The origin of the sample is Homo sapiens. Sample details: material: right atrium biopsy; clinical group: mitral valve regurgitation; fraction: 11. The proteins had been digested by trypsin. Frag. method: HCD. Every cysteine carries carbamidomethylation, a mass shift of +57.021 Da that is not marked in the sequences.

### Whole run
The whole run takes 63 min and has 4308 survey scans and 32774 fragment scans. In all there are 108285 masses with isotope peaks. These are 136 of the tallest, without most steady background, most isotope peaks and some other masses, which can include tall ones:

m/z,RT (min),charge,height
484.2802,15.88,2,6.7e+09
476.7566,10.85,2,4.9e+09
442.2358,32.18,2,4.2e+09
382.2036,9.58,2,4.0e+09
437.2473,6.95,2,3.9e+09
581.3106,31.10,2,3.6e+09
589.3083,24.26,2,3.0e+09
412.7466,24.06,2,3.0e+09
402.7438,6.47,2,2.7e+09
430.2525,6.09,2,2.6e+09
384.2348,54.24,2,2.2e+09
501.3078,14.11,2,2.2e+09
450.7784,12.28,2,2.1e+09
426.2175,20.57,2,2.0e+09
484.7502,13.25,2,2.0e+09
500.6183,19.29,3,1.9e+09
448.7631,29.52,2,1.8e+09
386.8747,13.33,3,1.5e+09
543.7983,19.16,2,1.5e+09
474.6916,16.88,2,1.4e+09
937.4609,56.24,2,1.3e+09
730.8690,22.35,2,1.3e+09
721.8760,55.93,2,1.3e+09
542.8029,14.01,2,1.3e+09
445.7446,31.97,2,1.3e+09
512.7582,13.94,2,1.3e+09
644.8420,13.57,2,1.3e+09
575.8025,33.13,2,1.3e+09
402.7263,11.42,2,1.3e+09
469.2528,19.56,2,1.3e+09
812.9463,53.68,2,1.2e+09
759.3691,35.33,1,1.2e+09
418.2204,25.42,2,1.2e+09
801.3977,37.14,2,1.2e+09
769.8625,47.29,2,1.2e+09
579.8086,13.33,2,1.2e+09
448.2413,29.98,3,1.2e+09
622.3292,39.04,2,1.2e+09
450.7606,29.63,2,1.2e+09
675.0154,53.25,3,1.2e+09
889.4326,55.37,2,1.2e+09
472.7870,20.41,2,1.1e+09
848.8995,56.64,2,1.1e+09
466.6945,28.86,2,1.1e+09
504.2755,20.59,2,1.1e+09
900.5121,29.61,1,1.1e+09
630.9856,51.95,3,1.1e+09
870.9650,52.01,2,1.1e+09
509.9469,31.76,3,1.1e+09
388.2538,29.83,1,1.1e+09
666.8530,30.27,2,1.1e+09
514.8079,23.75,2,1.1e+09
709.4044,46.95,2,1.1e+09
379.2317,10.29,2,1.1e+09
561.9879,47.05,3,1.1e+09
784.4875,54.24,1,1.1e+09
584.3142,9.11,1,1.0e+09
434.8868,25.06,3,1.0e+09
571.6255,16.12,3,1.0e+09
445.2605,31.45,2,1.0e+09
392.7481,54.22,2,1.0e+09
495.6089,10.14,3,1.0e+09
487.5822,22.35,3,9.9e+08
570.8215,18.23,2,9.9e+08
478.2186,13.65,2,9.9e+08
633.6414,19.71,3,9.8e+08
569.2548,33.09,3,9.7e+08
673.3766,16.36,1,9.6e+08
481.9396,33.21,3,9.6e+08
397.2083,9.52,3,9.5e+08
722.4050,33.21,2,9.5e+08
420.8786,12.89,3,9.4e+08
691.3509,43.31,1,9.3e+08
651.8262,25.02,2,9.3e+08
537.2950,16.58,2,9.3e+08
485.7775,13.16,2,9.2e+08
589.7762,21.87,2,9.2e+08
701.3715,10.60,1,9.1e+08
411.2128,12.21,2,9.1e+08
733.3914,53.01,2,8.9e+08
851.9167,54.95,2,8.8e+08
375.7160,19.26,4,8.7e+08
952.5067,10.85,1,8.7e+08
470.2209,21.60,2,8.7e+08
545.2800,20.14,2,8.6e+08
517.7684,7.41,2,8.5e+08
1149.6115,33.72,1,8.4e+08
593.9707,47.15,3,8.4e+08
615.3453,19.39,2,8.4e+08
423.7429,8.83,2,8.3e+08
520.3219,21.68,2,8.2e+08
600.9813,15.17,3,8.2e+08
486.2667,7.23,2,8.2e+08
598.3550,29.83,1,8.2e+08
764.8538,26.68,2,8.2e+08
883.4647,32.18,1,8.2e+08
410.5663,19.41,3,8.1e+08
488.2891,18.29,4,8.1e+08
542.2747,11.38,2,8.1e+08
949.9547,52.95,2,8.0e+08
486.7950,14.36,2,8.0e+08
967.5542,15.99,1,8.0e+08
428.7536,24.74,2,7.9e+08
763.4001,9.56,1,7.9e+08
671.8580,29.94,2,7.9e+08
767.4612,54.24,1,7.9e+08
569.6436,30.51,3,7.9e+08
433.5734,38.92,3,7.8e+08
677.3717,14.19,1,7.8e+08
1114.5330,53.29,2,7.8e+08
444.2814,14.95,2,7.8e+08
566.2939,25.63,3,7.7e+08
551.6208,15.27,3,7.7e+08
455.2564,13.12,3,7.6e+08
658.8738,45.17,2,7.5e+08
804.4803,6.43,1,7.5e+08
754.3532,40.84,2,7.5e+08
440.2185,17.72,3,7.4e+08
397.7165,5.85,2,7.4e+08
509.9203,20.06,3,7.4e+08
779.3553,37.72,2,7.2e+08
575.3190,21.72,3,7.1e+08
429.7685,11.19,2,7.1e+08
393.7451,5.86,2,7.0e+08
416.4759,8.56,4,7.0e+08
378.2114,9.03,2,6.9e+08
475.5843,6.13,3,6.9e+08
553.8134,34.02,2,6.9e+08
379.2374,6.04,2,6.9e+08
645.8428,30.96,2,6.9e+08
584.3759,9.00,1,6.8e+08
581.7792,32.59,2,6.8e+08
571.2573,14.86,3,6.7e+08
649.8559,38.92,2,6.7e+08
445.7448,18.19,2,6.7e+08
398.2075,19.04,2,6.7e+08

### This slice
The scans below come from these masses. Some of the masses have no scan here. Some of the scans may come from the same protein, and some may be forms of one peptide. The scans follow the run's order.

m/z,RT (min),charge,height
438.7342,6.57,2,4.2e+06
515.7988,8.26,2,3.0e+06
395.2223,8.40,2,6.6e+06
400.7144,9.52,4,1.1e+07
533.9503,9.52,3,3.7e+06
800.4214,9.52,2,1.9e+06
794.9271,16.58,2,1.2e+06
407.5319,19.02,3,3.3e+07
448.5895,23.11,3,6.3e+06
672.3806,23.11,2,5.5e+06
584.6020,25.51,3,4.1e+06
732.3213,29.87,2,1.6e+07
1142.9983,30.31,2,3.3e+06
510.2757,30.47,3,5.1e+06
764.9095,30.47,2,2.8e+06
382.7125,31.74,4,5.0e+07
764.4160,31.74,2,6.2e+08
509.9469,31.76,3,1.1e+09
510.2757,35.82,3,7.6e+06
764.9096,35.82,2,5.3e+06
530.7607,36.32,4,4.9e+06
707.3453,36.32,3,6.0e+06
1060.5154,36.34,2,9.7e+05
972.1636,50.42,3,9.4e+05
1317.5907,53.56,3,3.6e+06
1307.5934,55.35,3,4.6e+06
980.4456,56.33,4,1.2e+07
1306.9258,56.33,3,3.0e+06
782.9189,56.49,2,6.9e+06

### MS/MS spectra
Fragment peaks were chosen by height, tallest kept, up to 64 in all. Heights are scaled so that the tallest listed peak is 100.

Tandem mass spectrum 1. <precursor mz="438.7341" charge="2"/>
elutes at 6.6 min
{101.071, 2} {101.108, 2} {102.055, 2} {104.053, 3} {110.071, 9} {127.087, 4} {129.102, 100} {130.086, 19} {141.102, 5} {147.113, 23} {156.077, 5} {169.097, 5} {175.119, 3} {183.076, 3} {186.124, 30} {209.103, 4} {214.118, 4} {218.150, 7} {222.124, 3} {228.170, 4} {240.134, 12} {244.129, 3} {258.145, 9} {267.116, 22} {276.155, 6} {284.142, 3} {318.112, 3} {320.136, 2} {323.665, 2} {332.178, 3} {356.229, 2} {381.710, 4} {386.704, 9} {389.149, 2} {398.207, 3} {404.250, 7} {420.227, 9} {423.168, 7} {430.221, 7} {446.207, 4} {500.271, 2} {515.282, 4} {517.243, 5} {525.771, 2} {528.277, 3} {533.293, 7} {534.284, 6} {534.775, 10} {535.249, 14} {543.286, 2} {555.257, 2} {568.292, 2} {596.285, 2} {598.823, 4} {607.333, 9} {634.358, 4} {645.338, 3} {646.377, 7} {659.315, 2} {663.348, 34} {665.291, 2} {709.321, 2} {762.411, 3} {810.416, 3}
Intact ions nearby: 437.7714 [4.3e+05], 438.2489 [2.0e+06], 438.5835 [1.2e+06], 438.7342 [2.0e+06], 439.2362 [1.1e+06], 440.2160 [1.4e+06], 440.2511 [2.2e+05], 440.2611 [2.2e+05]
Sequence: NVKDAMAK
Confidence: 0.99
Assigned peaks:
immonium K 101.108
immonium M 104.053
y_1-H2O 129.102
y_1-NH3 130.086
y_1 147.113
a_2 186.124
b_2 214.118
y_2 218.150
internal-DAM 318.112
y_6-NH3(2+) 323.665
y_6(2+) 332.178
y_7(2+) 381.710
internal-DAMA 389.149
y_4 420.227
p-NH3(2+) 430.221
internal-KDAM 446.207
y_5-H2O 517.243
b_5 528.277
y_5 535.249
y_6-H2O 645.338
b_6 659.315
y_6 663.348
y_7 762.411

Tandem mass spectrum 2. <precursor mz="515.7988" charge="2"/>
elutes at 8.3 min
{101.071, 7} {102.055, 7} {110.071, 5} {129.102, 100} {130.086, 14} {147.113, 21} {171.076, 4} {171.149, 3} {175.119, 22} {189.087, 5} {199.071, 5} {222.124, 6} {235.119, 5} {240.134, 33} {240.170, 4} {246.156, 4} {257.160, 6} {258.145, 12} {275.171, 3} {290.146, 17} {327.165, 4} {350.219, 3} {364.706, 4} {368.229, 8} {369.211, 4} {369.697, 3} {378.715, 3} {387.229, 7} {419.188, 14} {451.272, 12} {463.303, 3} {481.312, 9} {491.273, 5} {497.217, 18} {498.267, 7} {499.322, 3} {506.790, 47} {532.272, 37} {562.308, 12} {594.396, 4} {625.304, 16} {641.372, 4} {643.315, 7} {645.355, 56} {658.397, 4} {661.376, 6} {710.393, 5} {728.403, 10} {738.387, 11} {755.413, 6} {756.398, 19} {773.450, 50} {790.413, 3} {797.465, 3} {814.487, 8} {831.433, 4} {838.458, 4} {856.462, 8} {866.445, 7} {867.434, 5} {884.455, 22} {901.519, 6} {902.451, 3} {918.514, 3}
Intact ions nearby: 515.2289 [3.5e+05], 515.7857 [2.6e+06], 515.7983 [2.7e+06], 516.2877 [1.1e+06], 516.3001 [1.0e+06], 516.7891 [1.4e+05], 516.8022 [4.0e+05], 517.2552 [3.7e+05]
Sequence: EKKLLEDR
Confidence: 0.99
Assigned peaks:
a_1 102.055
y_1 175.119
b_2-H2O 240.134
b_2 258.145
y_2 290.146
b_3-H2O 368.229
b_3-NH3 369.211
y_6-NH3(2+) 378.715
y_6(2+) 387.229
y_3 419.188
y_7(2+) 451.272
b_4-H2O 481.312
b_4 499.322
p-H2O(2+) 506.790
y_4 532.272
b_5-H2O 594.396
y_5 645.355
y_6 773.450
b_7-H2O 838.458
Probably mixed in: ESGVRNLQK (2+, m/z 515.79): y_1 147.113, y_2 275.171, b_6 643.315, y_5 658.397, b_7 756.398, y_7 814.487, b_8 884.455, y_8 901.519

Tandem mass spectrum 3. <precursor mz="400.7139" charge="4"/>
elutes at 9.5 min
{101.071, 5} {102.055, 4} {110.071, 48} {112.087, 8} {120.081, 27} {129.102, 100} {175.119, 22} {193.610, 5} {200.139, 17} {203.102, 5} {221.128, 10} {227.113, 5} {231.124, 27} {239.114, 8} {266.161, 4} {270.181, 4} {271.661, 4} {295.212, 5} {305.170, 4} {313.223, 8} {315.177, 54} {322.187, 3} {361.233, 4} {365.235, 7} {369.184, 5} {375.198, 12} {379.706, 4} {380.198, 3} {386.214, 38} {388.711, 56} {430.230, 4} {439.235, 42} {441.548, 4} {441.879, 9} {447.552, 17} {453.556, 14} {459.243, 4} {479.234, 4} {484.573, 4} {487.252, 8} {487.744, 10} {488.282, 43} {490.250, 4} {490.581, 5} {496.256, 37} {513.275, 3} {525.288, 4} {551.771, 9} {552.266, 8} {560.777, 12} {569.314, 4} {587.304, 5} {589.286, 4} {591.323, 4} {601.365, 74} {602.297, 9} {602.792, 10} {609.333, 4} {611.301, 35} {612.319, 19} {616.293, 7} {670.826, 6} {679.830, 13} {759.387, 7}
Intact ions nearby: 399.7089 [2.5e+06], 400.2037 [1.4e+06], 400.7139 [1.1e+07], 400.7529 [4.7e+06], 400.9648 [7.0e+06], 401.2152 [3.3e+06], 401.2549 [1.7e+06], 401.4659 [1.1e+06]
Sequence: LKHTENTFSRPGGR
Confidence: 0.99
Assigned peaks:
immonium E 102.055
immonium H 110.071
immonium R-NH3 112.087
immonium F 120.081
y_1 175.119
y_4(2+) 193.610
internal-HT 239.114
internal-KH 266.161
y_5(2+) 271.661
b_5(2+) 305.170
y_6(2+) 315.177
b_3-H2O 361.233
y_4-NH3 369.184
y_7-H2O(2+) 379.706
y_7-NH3(2+) 380.198
y_4 386.214
y_7(2+) 388.711
y_8-H2O(2+) 430.230
y_8(2+) 439.235
y_12(3+) 453.556
y_9-H2O(2+) 487.252
y_9-NH3(2+) 487.744
y_9(2+) 496.256
y_5-NH3 525.288
y_10-H2O(2+) 551.771
y_10-NH3(2+) 552.266
y_10(2+) 560.777
b_5-H2O 591.323
y_11-H2O(2+) 602.297
y_11-NH3(2+) 602.792
b_5 609.333
y_11(2+) 611.301
y_6-NH3 612.319
y_12-H2O(2+) 670.826
y_12(2+) 679.830
y_7-NH3 759.387

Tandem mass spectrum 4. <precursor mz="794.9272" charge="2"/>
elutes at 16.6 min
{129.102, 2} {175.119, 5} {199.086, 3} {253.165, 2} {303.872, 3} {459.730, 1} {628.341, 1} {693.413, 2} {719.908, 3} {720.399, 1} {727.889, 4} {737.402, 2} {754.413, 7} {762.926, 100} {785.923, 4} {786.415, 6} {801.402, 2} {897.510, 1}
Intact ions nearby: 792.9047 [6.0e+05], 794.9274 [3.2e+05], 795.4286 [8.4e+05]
Sequence: LREKLQEEM[+15.9949]LQR
Confidence: 0.60
Other possibilities: another sequence or form, 0.40
Assigned peaks:
y_1 175.119
b_2-NH3 253.165
y_5-CH4SO 628.341
p-CH4SO(2+) 762.926
p-H2O(2+) 785.923
p-NH3(2+) 786.415
b_7 897.510

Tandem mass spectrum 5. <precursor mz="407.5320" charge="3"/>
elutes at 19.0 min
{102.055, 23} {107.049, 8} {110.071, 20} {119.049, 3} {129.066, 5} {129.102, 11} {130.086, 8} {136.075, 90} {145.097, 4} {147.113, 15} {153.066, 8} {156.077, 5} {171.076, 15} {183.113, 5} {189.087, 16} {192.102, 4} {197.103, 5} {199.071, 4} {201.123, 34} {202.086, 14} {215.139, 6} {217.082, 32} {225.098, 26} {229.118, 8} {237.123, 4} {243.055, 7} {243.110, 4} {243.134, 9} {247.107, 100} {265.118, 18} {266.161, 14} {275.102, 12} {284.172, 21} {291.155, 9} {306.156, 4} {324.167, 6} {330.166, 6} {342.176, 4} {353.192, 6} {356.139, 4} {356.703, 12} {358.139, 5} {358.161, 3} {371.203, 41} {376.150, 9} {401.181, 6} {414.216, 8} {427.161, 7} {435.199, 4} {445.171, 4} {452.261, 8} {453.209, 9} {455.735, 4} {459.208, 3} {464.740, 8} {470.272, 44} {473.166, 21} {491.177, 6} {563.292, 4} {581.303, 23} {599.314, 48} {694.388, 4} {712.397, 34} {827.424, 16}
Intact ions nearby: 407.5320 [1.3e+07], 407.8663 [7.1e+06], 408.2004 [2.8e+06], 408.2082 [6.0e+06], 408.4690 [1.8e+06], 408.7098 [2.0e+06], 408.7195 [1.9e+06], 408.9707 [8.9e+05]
Sequence: EYTDLEVSHK
Confidence: 0.99
Assigned peaks:
a_1 102.055
immonium H 110.071
y_1-H2O 129.102
y_1-NH3 130.086
immonium Y 136.075
y_1 147.113
internal-TD-CO 189.087
internal-SH-CO 197.103
internal-TD-H2O 199.071
internal-DL-CO 201.123
internal-LE-CO 215.139
internal-TD 217.082
internal-SH 225.098
internal-DL 229.118
internal-LE 243.134
a_2 265.118
y_2-H2O 266.161
b_2-H2O 275.102
y_2 284.172
y_5-H2O(2+) 291.155
internal-VSH-H2O 306.156
internal-VSH 324.167
internal-TDL 330.166
y_3-H2O 353.192
y_6(2+) 356.703
internal-DLE 358.161
y_3 371.203
b_3-H2O 376.150
y_7(2+) 414.216
y_4-H2O 452.261
internal-EVSH 453.209
y_8-H2O(2+) 455.735
internal-TDLE 459.208
y_8(2+) 464.740
y_4 470.272
b_4-H2O 491.177
y_5-H2O 581.303
y_5 599.314
y_6-H2O 694.388
y_6 712.397
y_7 827.424

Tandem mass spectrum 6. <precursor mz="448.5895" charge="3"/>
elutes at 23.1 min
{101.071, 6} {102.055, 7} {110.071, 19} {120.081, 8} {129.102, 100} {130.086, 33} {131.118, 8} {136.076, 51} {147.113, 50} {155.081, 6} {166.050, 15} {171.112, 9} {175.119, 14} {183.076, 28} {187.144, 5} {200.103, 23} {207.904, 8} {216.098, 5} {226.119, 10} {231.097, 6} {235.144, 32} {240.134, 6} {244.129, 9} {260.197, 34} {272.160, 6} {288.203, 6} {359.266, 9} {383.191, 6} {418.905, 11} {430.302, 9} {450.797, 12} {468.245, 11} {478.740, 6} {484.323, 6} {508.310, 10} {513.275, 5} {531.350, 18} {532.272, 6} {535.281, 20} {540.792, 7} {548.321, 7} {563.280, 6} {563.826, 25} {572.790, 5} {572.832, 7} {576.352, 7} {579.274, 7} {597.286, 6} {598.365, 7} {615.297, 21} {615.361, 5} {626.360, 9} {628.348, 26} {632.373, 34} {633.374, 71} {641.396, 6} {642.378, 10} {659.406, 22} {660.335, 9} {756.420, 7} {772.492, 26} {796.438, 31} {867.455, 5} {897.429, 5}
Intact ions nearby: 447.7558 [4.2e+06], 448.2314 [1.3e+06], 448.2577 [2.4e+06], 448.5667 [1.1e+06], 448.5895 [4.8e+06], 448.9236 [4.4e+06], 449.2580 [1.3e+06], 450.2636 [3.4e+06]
Sequence: AQEDKLQTAVLK
Confidence: 0.99
Assigned peaks:
immonium Q 101.071
immonium E 102.055
y_1-H2O 129.102
y_1-NH3 130.086
y_1 147.113
b_2-NH3 183.076
b_2 200.103
y_2 260.197
internal-TAV 272.160
y_3 359.266
y_4 430.302
y_8(2+) 450.797
y_9(2+) 508.310
y_5 531.350
y_10-H2O(2+) 563.826
y_10(2+) 572.832
y_11-NH3(2+) 628.348
y_6-H2O 641.396
y_6-NH3 642.378
y_6 659.406
y_7 772.492
b_8-NH3 897.429

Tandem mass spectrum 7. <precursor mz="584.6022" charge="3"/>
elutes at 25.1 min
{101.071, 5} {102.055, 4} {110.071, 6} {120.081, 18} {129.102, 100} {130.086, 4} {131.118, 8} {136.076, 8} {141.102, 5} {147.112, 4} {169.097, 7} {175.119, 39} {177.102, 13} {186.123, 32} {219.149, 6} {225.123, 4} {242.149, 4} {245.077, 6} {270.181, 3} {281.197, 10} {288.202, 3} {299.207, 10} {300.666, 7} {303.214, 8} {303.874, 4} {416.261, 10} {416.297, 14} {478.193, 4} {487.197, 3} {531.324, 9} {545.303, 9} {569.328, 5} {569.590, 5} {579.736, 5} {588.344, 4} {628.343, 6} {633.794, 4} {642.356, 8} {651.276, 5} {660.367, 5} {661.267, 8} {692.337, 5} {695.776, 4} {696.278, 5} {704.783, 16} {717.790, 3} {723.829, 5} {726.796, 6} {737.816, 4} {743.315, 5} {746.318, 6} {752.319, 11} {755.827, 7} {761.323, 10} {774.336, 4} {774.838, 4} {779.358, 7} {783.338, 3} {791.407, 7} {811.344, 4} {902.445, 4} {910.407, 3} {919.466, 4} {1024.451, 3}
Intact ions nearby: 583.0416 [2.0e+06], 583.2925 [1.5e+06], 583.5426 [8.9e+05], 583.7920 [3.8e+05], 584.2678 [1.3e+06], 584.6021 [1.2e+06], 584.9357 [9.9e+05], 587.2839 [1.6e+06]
Sequence: LQDEIQ[+0.9840]NMKEEM[+15.9949]AR
Confidence: 0.75
Other possibilities: LQDEIQN[+0.9840]MKEEM[+15.9949]AR, 0.05; another sequence or form, 0.20
Assigned peaks (first sequence):
immonium Q 101.071
immonium E 102.055
y_1 175.119
b_2-NH3 225.123
b_2 242.149
y_10(2+) 633.794
y_5 651.276
y_12-CH4SO(2+) 723.829
y_12(2+) 755.827
y_13-NH3(2+) 811.344
y_7 910.407
y_8 1024.451

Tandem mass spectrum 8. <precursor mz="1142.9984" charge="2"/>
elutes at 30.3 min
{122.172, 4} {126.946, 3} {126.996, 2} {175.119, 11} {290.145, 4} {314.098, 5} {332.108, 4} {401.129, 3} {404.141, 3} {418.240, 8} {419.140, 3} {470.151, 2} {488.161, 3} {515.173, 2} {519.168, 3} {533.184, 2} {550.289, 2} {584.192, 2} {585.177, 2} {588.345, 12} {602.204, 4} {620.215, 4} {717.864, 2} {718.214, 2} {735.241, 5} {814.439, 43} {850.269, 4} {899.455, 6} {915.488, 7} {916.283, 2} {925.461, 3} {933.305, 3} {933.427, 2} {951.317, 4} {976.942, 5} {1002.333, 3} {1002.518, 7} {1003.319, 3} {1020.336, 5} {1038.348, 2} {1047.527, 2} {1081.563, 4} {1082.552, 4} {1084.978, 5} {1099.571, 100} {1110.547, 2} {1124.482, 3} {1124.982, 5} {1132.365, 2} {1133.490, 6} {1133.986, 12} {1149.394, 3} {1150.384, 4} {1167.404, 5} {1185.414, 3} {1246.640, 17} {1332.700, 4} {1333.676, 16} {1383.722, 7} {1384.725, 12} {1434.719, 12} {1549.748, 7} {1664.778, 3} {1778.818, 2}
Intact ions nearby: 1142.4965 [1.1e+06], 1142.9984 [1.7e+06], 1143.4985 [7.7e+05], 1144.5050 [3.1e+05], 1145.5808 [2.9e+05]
Sequence: DSESSNDDTSFPSTPEGIKDR at M+1
Confidence: 0.99
Assigned peaks:
y_1 175.119
y_2 290.145
b_3-H2O 314.098
b_3 332.108
b_4-H2O 401.129
internal-SSND 404.141
y_3 418.240
b_4 419.140
b_5-H2O 488.161
y_10(2+) 550.289
y_5 588.345
b_6-H2O 602.204
b_6 620.215
y_13(2+) 717.864
b_7-NH3 718.214
b_7 735.241
y_7 814.439
b_8 850.269
y_8 915.488
b_9-H2O 933.305
y_17(2+) 933.427
b_9 951.317
y_18(2+) 976.942
y_9 1002.518
b_10-H2O 1020.336
b_10 1038.348
y_10-H2O 1081.563
y_10-NH3 1082.552
y_20(2+) 1084.978
y_10 1099.571
p-H2O(2+) 1133.490
p-NH3(2+) 1133.986
b_11-H2O 1167.404
b_11 1185.414
y_11 1246.640
y_12 1333.676
y_13 1434.719
y_14 1549.748
y_15 1664.778
y_16 1778.818

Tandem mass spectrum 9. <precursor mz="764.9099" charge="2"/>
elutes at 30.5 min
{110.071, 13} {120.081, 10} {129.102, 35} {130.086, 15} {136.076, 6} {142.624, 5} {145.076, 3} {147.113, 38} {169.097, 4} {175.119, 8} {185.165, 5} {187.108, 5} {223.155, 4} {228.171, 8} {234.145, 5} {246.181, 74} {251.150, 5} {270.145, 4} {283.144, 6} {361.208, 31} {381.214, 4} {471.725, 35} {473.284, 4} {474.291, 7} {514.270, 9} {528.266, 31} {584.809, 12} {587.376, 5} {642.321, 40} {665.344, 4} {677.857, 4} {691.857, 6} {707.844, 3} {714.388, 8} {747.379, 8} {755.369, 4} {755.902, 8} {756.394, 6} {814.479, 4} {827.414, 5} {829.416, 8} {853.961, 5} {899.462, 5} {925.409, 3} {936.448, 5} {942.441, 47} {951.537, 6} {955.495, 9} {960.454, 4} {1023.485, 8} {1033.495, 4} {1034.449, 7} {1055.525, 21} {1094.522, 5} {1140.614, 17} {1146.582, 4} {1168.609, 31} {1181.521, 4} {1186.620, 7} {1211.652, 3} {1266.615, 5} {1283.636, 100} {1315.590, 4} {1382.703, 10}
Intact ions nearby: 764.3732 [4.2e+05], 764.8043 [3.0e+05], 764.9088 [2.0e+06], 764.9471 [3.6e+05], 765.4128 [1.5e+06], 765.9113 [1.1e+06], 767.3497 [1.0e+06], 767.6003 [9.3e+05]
Sequence: HLREYQDLLN[+0.9840]VK
Confidence: 0.99
Assigned peaks:
immonium H 110.071
y_1-H2O 129.102
y_1-NH3 130.086
immonium Y 136.076
y_1 147.113
a_2 223.155
y_2-H2O 228.171
y_2 246.181
b_2 251.150
y_3 361.208
b_7(2+) 471.725
y_4 474.291
b_8(2+) 528.266
b_9(2+) 584.809
y_5 587.376
b_10(2+) 642.321
b_11(2+) 691.857
p-H2O(2+) 755.902
p-NH3(2+) 756.394
b_6 827.414
b_7-NH3 925.409
b_7 942.441
b_8 1055.525
a_9 1140.614
b_9 1168.609
b_10-NH3 1266.615
b_10 1283.636
b_11 1382.703

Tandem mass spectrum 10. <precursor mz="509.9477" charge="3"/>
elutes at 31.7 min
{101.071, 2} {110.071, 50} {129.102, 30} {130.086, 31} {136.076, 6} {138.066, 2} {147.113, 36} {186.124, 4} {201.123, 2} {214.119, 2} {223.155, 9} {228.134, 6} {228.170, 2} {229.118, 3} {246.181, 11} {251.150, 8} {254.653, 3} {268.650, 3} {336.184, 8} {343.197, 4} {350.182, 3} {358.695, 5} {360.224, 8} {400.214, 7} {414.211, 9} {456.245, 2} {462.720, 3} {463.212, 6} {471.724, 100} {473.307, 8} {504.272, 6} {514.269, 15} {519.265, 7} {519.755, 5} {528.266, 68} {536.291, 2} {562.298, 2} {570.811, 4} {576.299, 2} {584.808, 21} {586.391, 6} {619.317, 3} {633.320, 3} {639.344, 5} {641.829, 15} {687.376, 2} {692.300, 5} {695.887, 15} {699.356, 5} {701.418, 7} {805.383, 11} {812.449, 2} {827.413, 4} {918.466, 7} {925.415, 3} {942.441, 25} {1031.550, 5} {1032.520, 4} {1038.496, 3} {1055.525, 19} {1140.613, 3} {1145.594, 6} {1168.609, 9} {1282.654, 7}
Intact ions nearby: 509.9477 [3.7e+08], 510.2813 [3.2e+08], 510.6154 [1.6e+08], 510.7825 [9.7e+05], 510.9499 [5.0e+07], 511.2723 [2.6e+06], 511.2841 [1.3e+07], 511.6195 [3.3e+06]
Compared with scan 9, this peptide measures about 0.98 Da lighter. Recurring here: that scan's b_7, b_7(2+), b_8, b_8(2+), b_9, b_9(2+), y_1 and y_2. Moved by the same mass, divided by the ion's charge: scan 9's b_10 to 1282.654, b_10(2+) to 641.829, y_3 to 360.224, y_4 to 473.307, y_5 to 586.391.
Sequence: HLREYQDLLNVK
Confidence: 0.99
Assigned peaks:
immonium Q 101.071
immonium H 110.071
y_1-H2O 129.102
y_1-NH3 130.086
immonium Y 136.076
y_1 147.113
internal-NV-CO 186.124
internal-DL-CO 201.123
internal-NV 214.119
a_2 223.155
internal-LN 228.134
y_2-H2O 228.170
internal-DL 229.118
y_2 246.181
b_2 251.150
b_4(2+) 268.650
y_3-NH3 343.197
b_5(2+) 350.182
y_3 360.224
b_6(2+) 414.211
internal-DLLN 456.245
b_7-H2O(2+) 462.720
b_7-NH3(2+) 463.212
b_7(2+) 471.724
y_4 473.307
p-NH3(3+) 504.272
b_4-NH3 519.265
b_8-NH3(2+) 519.755
b_8(2+) 528.266
b_4 536.291
internal-LREY 562.298
b_9-NH3(2+) 576.299
b_9(2+) 584.808
y_5 586.391
b_10-NH3(2+) 633.320
y_10(2+) 639.344
b_10(2+) 641.829
y_11-NH3(2+) 687.376
y_11(2+) 695.887
b_5 699.356
y_6 701.418
y_7-NH3 812.449
b_6 827.413
b_7-NH3 925.415
b_7 942.441
b_8-NH3 1038.496
b_8 1055.525
a_9 1140.613
b_9 1168.609
b_10 1282.654

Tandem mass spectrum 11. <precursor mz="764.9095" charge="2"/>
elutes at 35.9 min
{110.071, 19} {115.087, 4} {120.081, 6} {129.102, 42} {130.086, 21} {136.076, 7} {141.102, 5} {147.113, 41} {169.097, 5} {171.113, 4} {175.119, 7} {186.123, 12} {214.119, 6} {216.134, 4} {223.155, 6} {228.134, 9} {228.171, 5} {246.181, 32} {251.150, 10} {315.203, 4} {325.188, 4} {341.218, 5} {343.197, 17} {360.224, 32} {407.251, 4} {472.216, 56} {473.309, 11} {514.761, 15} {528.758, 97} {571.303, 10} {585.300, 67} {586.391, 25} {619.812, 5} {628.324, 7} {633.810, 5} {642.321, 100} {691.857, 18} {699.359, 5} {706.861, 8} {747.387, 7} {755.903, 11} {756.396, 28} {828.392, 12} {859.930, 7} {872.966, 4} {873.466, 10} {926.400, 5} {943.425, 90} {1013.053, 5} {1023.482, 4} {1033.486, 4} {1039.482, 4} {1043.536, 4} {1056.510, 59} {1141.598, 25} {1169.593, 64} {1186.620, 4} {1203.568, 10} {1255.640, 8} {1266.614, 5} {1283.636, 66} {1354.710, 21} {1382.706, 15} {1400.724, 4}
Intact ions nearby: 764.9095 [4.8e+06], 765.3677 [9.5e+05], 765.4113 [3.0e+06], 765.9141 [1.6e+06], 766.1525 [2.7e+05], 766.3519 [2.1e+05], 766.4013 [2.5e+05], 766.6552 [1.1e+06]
Same precursor as scan 9, but 5 min later. A modification may sit on another residue here, which would move the fragments between the two sites. The peaks in common include scan 9's b_2, b_10, b_10(2+), b_11, b_11(2+), y_1 and y_2.
Sequence: HLREYQ[+0.9840]DLLNVK
Confidence: 0.98
Assigned peaks:
immonium H 110.071
y_1-H2O 129.102
y_1-NH3 130.086
immonium Y 136.076
y_1 147.113
internal-NV-CO 186.123
internal-NV 214.119
a_2 223.155
internal-LN 228.134
y_2-H2O 228.171
y_2 246.181
b_2 251.150
internal-LLN 341.218
y_3-NH3 343.197
y_3 360.224
b_3 407.251
b_7(2+) 472.216
y_4 473.309
b_8(2+) 528.758
b_9(2+) 585.300
y_5 586.391
b_10-NH3(2+) 633.810
b_10(2+) 642.321
b_11(2+) 691.857
b_5 699.359
p-H2O(2+) 755.903
p-NH3(2+) 756.396
b_6 828.392
b_7-NH3 926.400
b_7 943.425
b_8-NH3 1039.482
b_8 1056.510
a_9 1141.598
b_9 1169.593
a_10 1255.640
b_10-NH3 1266.614
b_10 1283.636
a_11 1354.710
b_11 1382.706

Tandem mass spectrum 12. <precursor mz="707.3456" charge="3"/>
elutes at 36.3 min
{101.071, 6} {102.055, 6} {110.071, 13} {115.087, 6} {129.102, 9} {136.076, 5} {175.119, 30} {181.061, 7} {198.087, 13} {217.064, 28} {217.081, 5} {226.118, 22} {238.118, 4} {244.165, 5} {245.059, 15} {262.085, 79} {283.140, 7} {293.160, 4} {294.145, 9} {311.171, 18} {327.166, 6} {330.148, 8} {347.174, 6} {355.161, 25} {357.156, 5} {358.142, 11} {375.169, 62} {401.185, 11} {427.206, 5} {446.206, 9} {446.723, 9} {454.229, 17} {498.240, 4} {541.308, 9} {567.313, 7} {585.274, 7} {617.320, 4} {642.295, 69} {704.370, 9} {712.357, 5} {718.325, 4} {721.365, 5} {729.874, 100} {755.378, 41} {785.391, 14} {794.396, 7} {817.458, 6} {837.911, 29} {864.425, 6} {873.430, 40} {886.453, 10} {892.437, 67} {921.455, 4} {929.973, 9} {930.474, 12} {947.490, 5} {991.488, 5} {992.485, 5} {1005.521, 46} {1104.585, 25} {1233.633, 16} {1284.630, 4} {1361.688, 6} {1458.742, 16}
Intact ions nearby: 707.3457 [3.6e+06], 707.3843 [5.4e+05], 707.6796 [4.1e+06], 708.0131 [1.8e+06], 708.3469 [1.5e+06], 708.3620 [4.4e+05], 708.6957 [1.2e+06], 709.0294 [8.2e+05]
Sequence: M[+15.9949]NLASEPQEVLHIGSAHN[+0.9840]R
Confidence: 0.98
Assigned peaks:
immonium Q 101.071
immonium E 102.055
immonium H 110.071
y_1 175.119
b_2-CH4SO 198.087
internal-SE 217.081
internal-PQ 226.118
b_2-NH3 245.059
b_2 262.085
b_3-CH4SO 311.171
a_3 347.174
internal-EPQ 355.161
b_3-H2O 357.156
b_3-NH3 358.142
b_3 375.169
y_3 427.206
b_4 446.206
y_8(2+) 446.723
internal-PQEV 454.229
y_4 498.240
internal-PQEVL 567.313
y_5 585.274
y_11(2+) 617.320
y_6 642.295
internal-PQEVLH 704.370
y_13-NH3(2+) 721.365
y_13(2+) 729.874
y_7 755.378
y_14-H2O(2+) 785.391
y_14(2+) 794.396
y_15(2+) 837.911
y_16-H2O(2+) 864.425
y_16(2+) 873.430
y_8 892.437
y_17-NH3(2+) 921.455
y_17(2+) 929.973
y_17(2+) 13C 930.474
y_9 1005.521
y_10 1104.585
y_11 1233.633
y_12 1361.688
y_13 1458.742

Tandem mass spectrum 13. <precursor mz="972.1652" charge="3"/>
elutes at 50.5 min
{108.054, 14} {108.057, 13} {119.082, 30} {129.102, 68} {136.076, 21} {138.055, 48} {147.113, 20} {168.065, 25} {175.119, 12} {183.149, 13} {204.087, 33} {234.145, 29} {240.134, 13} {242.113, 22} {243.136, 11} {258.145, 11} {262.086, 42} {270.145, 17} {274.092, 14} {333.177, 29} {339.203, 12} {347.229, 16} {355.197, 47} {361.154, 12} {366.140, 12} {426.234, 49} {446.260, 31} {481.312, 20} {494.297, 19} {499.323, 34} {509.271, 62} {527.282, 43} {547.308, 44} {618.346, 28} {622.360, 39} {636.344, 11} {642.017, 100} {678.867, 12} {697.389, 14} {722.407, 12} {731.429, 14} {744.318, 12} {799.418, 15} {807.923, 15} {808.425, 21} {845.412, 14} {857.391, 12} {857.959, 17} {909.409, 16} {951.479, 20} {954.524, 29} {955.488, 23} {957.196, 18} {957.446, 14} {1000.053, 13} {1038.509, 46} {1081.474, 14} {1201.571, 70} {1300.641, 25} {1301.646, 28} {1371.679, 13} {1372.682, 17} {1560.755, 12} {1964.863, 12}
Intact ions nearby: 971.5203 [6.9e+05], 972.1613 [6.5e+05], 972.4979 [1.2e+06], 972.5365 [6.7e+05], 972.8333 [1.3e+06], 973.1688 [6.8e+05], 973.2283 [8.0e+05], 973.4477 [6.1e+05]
Sequence: KEKIPLQM[+15.9949]EELSTAVYSNDDLFISK
Confidence: 0.99
Assigned peaks:
y_1-H2O 129.102
immonium Y 136.076
y_1 147.113
y_2 234.145
b_2-H2O 240.134
b_2 258.145
internal-PLQ 339.203
y_3 347.229
b_4-H2O 481.312
y_4 494.297
b_4 499.323
y_6 722.407
internal-PLQM[+15.9949]EE 744.318
b_14(2+) 807.923
b_14(2+) 13C 808.425
y_8 951.479
y_17-NH3(2+) 957.446
y_9 1038.509
y_10 1201.571
y_11 1300.641
y_11 13C 1301.646
y_12 1371.679
y_12 13C 1372.682

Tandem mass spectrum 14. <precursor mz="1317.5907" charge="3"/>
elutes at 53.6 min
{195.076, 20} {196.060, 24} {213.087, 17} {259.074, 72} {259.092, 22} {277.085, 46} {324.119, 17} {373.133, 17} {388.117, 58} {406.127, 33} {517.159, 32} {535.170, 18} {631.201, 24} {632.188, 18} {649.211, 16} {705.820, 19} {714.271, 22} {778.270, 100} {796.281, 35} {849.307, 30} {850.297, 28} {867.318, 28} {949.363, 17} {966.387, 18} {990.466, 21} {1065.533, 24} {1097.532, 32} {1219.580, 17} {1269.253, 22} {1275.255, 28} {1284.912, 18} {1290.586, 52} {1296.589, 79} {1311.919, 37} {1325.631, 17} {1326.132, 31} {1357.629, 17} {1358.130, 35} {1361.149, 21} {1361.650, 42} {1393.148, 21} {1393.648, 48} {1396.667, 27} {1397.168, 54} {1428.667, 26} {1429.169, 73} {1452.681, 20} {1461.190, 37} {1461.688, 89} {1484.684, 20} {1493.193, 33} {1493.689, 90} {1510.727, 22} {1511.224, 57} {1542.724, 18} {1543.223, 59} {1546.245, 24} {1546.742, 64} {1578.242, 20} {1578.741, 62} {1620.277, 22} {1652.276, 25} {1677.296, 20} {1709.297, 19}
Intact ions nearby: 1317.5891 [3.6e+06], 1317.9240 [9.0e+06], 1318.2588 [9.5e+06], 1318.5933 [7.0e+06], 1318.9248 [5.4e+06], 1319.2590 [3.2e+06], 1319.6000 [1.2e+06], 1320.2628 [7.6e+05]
Sequence: EM[+15.9949]EENFAVEAANYQDTIGRLQDEIQNM[+31.9898]KEEMAR
Confidence: 0.20
Other possibilities: EM[+15.9949]EENFAVEAANYQDTIGRLQDEIQNMKEEM[+31.9898]AR, 0.15; another sequence or form, 0.65
Assigned peaks (first sequence):
b_2-CH4SO 213.087
b_2-H2O 259.074
b_2 277.085
internal-EEN 373.133
b_3-H2O 388.117
b_3 406.127
b_4-H2O 517.159
b_4 535.170
b_5-H2O 631.201
b_5-NH3 632.188
b_5 649.211
y_11(2+) 705.820
b_6-H2O 778.270
b_6 796.281
b_7-H2O 849.307
b_7-NH3 850.297
b_7 867.318
b_8-NH3 949.363
b_8 966.387
y_16(2+) 990.466
y_18(2+) 1097.532
p-NH3(3+) 1311.919
y_22(2+) 1357.629
y_22(2+) 13C 1358.130
y_23(2+) 1393.148
y_23(2+) 13C 1393.648
y_24(2+) 1428.667
y_24(2+) 13C 1429.169
y_25-NH3(2+) 1484.684
y_25(2+) 1493.193
y_25(2+) 13C 1493.689
y_26(2+) 1542.724
y_26(2+) 13C 1543.223
y_27(2+) 1578.242
y_27(2+) 13C 1578.741

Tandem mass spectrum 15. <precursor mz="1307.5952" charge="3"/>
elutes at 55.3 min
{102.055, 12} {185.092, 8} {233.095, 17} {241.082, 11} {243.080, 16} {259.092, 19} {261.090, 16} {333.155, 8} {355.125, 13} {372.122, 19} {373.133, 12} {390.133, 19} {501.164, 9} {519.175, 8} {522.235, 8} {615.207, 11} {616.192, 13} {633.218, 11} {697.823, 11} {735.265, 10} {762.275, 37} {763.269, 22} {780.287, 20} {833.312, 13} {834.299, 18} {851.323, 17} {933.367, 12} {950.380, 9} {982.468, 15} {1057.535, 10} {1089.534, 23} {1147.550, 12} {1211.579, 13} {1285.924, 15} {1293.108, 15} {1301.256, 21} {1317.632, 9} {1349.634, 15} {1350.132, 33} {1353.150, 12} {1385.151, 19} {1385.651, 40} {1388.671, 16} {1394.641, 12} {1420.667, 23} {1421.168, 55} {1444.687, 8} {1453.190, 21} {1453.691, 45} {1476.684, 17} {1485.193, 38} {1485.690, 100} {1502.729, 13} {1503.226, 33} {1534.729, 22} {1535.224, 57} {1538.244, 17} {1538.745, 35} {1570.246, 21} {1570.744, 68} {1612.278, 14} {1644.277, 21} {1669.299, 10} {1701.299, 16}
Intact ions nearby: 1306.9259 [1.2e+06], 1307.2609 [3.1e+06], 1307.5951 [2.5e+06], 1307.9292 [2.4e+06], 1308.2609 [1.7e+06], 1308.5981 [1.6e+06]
Sequence: EMEENFAVEAANYQDTIGRLQDEIQNMKEEM[+15.9949]AR at M+2
Confidence: 0.45
Other possibilities: EMEENFAVEAANYQ[+0.9840]DTIGRLQDEIQNMKEEM[+15.9949]AR at M+1, 0.40; another sequence or form, 0.15
Assigned peaks (first sequence):
a_1 102.055
a_2 233.095
internal-EE-H2O 241.082
b_2-H2O 243.080
internal-EE 259.092
b_2 261.090
internal-NFA 333.155
internal-EEN-H2O 355.125
b_3-H2O 372.122
internal-EEN 373.133
b_3 390.133
b_4-H2O 501.164
b_4 519.175
y_4 522.235
b_5-H2O 615.207
b_5-NH3 616.192
b_5 633.218
y_11(2+) 697.823
b_6-H2O 762.275
b_6 780.287
b_7-H2O 833.312
b_7-NH3 834.299
b_7 851.323
b_8-NH3 933.367
y_16(2+) 982.468
y_18-CH4SO(2+) 1057.535
y_18(2+) 1089.534
p-NH3(3+) 1301.256
y_22-CH4SO(2+) 1317.632
y_22(2+) 1349.634
y_22(2+) 13C 1350.132
y_23-CH4SO(2+) 1353.150
y_23(2+) 1385.151
y_23(2+) 13C 1385.651
y_24-CH4SO(2+) 1388.671
y_11 1394.641
y_24(2+) 1420.667
y_24(2+) 13C 1421.168
y_25-CH4SO(2+) 1453.190
y_25-CH4SO(2+) 13C 1453.691
y_25-NH3(2+) 1476.684
y_25(2+) 1485.193
y_25(2+) 13C 1485.690
y_26-CH4SO(2+) 1502.729
y_26-CH4SO(2+) 13C 1503.226
y_26(2+) 1534.729
y_26(2+) 13C 1535.224
y_27-CH4SO(2+) 1538.244
y_27-CH4SO(2+) 13C 1538.745
y_27(2+) 1570.246
y_27(2+) 13C 1570.744

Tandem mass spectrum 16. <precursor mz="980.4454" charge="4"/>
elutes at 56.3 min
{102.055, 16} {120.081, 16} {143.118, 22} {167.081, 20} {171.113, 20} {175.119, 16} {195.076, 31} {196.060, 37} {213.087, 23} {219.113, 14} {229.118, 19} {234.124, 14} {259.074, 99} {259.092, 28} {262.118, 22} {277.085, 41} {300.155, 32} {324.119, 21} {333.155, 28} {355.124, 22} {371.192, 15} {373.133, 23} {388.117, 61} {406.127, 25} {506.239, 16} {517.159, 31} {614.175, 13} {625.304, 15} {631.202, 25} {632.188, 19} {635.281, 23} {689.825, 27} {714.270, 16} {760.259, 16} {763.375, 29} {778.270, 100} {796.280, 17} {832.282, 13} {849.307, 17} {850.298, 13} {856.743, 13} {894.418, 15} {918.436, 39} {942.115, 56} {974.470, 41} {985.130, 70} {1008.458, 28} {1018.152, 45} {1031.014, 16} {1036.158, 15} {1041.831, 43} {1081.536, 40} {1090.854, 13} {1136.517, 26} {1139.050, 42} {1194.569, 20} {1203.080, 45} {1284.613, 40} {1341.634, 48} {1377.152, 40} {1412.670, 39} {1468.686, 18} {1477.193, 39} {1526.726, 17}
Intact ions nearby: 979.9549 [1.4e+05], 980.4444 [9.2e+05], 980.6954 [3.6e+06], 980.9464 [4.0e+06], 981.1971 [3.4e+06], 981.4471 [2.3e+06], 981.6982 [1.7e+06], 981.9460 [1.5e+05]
Sequence: EM[+15.9949]EENFAVEAANYQDTIGRLQDEIQNMKEEMAR
Confidence: 0.99
Assigned peaks:
a_1 102.055
immonium F 120.081
internal-AV-CO 143.118
internal-AV 171.113
y_1 175.119
b_2-CH4SO 213.087
internal-FA 219.113
internal-VE 229.118
internal-NF-CO 234.124
b_2-H2O 259.074
internal-EE 259.092
internal-NF 262.118
b_2 277.085
internal-AVE 300.155
internal-NFA 333.155
internal-EEN-H2O 355.124
internal-EIQ 371.192
internal-EEN 373.133
b_3-H2O 388.117
b_3 406.127
y_4 506.239
b_4-H2O 517.159
y_10(2+) 625.304
b_5-H2O 631.202
b_5-NH3 632.188
y_5 635.281
y_11(2+) 689.825
y_6 763.375
b_6-H2O 778.270
b_6 796.280
b_7-H2O 849.307
b_7-NH3 850.298
y_21(3+) 856.743
y_7 894.418
y_23(3+) 918.436
y_24(3+) 942.115
y_16(2+) 974.470
y_25(3+) 985.130
y_8 1008.458
y_26(3+) 1018.152
y_17(2+) 1031.014
y_27(3+) 1041.831
y_18(2+) 1081.536
y_28(3+) 1090.854
y_9 1136.517
y_19(2+) 1139.050
y_20-NH3(2+) 1194.569
y_20(2+) 1203.080
y_21(2+) 1284.613
y_22(2+) 1341.634
y_23(2+) 1377.152
y_24(2+) 1412.670
y_25-NH3(2+) 1468.686
y_25(2+) 1477.193
y_26(2+) 1526.726

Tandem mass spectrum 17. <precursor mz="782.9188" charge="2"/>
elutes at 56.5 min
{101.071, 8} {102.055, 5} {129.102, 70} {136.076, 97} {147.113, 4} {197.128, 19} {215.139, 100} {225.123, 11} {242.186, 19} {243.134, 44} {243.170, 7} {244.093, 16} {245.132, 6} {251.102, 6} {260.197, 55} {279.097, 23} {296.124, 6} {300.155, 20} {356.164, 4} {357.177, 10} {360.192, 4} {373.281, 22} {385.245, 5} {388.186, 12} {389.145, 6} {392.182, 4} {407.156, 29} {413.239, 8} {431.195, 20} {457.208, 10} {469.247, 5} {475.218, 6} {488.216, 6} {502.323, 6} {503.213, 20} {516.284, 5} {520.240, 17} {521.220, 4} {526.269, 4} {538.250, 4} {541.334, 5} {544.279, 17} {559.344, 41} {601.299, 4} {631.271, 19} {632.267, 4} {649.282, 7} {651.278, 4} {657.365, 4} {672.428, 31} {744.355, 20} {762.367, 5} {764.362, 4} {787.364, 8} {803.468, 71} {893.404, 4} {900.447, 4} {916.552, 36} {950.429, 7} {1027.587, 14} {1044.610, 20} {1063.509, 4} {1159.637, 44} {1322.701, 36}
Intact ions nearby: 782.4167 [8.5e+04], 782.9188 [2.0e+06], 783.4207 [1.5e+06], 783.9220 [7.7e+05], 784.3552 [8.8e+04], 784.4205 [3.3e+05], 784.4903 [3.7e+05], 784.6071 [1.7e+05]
Sequence: ELYDQIMLGEIKL
Confidence: 0.99
Assigned peaks:
immonium Q 101.071
a_1 102.055
immonium Y 136.076
a_2 215.139
b_2-H2O 225.123
y_2-H2O 242.186
b_2 243.134
y_2-NH3 243.170
internal-DQ 244.093
internal-IM 245.132
internal-YD-CO 251.102
y_2 260.197
internal-YD 279.097
internal-LGE 300.155
internal-DQI 357.177
y_3 373.281
b_3-H2O 388.186
internal-LYD 392.182
internal-YDQ 407.156
internal-LGEI 413.239
internal-MLGE 431.195
internal-DQIM 488.216
y_4 502.323
b_4-H2O 503.213
internal-LYDQ 520.240
b_4 521.220
y_5-H2O 541.334
y_5 559.344
b_5-H2O 631.271
b_5 649.282
y_6 672.428
b_6-H2O 744.355
b_6 762.367
y_7 803.468
b_7 893.404
y_8 916.552
y_9-NH3 1027.587
y_9 1044.610
b_9 1063.509
y_10 1159.637
y_11 1322.701

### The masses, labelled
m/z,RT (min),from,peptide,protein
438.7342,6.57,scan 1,NVKDAMAK,RTN4
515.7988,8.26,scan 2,EKKLLEDR,MYH9
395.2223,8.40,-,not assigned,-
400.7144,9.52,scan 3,LKHTENTFSRPGGR,CALD1
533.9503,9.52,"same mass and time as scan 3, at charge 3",LKHTENTFSRPGGR,CALD1
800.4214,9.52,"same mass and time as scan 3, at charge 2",LKHTENTFSRPGGR,CALD1
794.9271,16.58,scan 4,LREKLQEEM[+15.9949]LQR (uncertain),"VIM, if the peptide is right"
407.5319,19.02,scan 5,EYTDLEVSHK,RTN4
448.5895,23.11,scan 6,AQEDKLQTAVLK,CALD1
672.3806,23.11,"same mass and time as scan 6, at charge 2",AQEDKLQTAVLK,CALD1
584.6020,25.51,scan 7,LQDEIQ[+0.9840]NMKEEM[+15.9949]AR (uncertain),"VIM, if the peptide is right"
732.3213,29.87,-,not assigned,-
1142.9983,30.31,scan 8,DSESSNDDTSFPSTPEGIKDR at M+1,RTN4
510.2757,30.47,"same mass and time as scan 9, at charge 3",HLREYQDLLN[+0.9840]VK,VIM (or a close relative)
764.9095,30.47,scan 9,HLREYQDLLN[+0.9840]VK,VIM (or a close relative)
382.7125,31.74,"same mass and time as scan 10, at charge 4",HLREYQDLLNVK,VIM (or a close relative)
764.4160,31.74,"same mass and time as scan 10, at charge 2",HLREYQDLLNVK,VIM (or a close relative)
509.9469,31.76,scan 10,HLREYQDLLNVK,VIM (or a close relative)
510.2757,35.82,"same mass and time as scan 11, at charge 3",HLREYQ[+0.9840]DLLNVK,VIM (or a close relative)
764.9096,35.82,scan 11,HLREYQ[+0.9840]DLLNVK,VIM (or a close relative)
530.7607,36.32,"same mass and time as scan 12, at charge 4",M[+15.9949]NLASEPQEVLHIGSAHN[+0.9840]R,PDLIM1
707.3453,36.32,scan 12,M[+15.9949]NLASEPQEVLHIGSAHN[+0.9840]R,PDLIM1
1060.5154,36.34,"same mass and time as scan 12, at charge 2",M[+15.9949]NLASEPQEVLHIGSAHN[+0.9840]R,PDLIM1
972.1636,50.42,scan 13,KEKIPLQM[+15.9949]EELSTAVYSNDDLFISK,RTN4
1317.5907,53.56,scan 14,EM[+15.9949]EENFAVEAANYQDTIGRLQDEIQNM[+31.9898]KEEMAR (only a guess),"VIM, if the peptide is right"
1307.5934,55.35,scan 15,EMEENFAVEAANYQDTIGRLQDEIQNMKEEM[+15.9949]AR at M+2 (only a guess),"VIM, if the peptide is right"
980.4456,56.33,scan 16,EM[+15.9949]EENFAVEAANYQDTIGRLQDEIQNMKEEMAR,VIM
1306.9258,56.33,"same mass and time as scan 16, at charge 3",EM[+15.9949]EENFAVEAANYQDTIGRLQDEIQNMKEEMAR,VIM
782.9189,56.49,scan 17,ELYDQIMLGEIKL,SLC27A6

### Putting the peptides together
- Scans 1, 5, 8 and 13: 4 peptides of Reticulon-4 (RTN4, Q9NQC3). These scans cover residues 437-457, 825-849, 888-897 and 1172-1179 of its 1192 residues.
- Scans 3 and 6: 2 peptides of Caldesmon (CALD1, Q05682). These scans cover residues 423-434 and 503-516 of its 793 residues.
- Scans 9, 10, 11 and 16: 2 peptides of Vimentin (VIM, P08670). These scans cover residues 346-390 of its 466 residues. 1 of the peptides could also come from a close relative. Scans 4, 7, 14 and 15 may belong here too.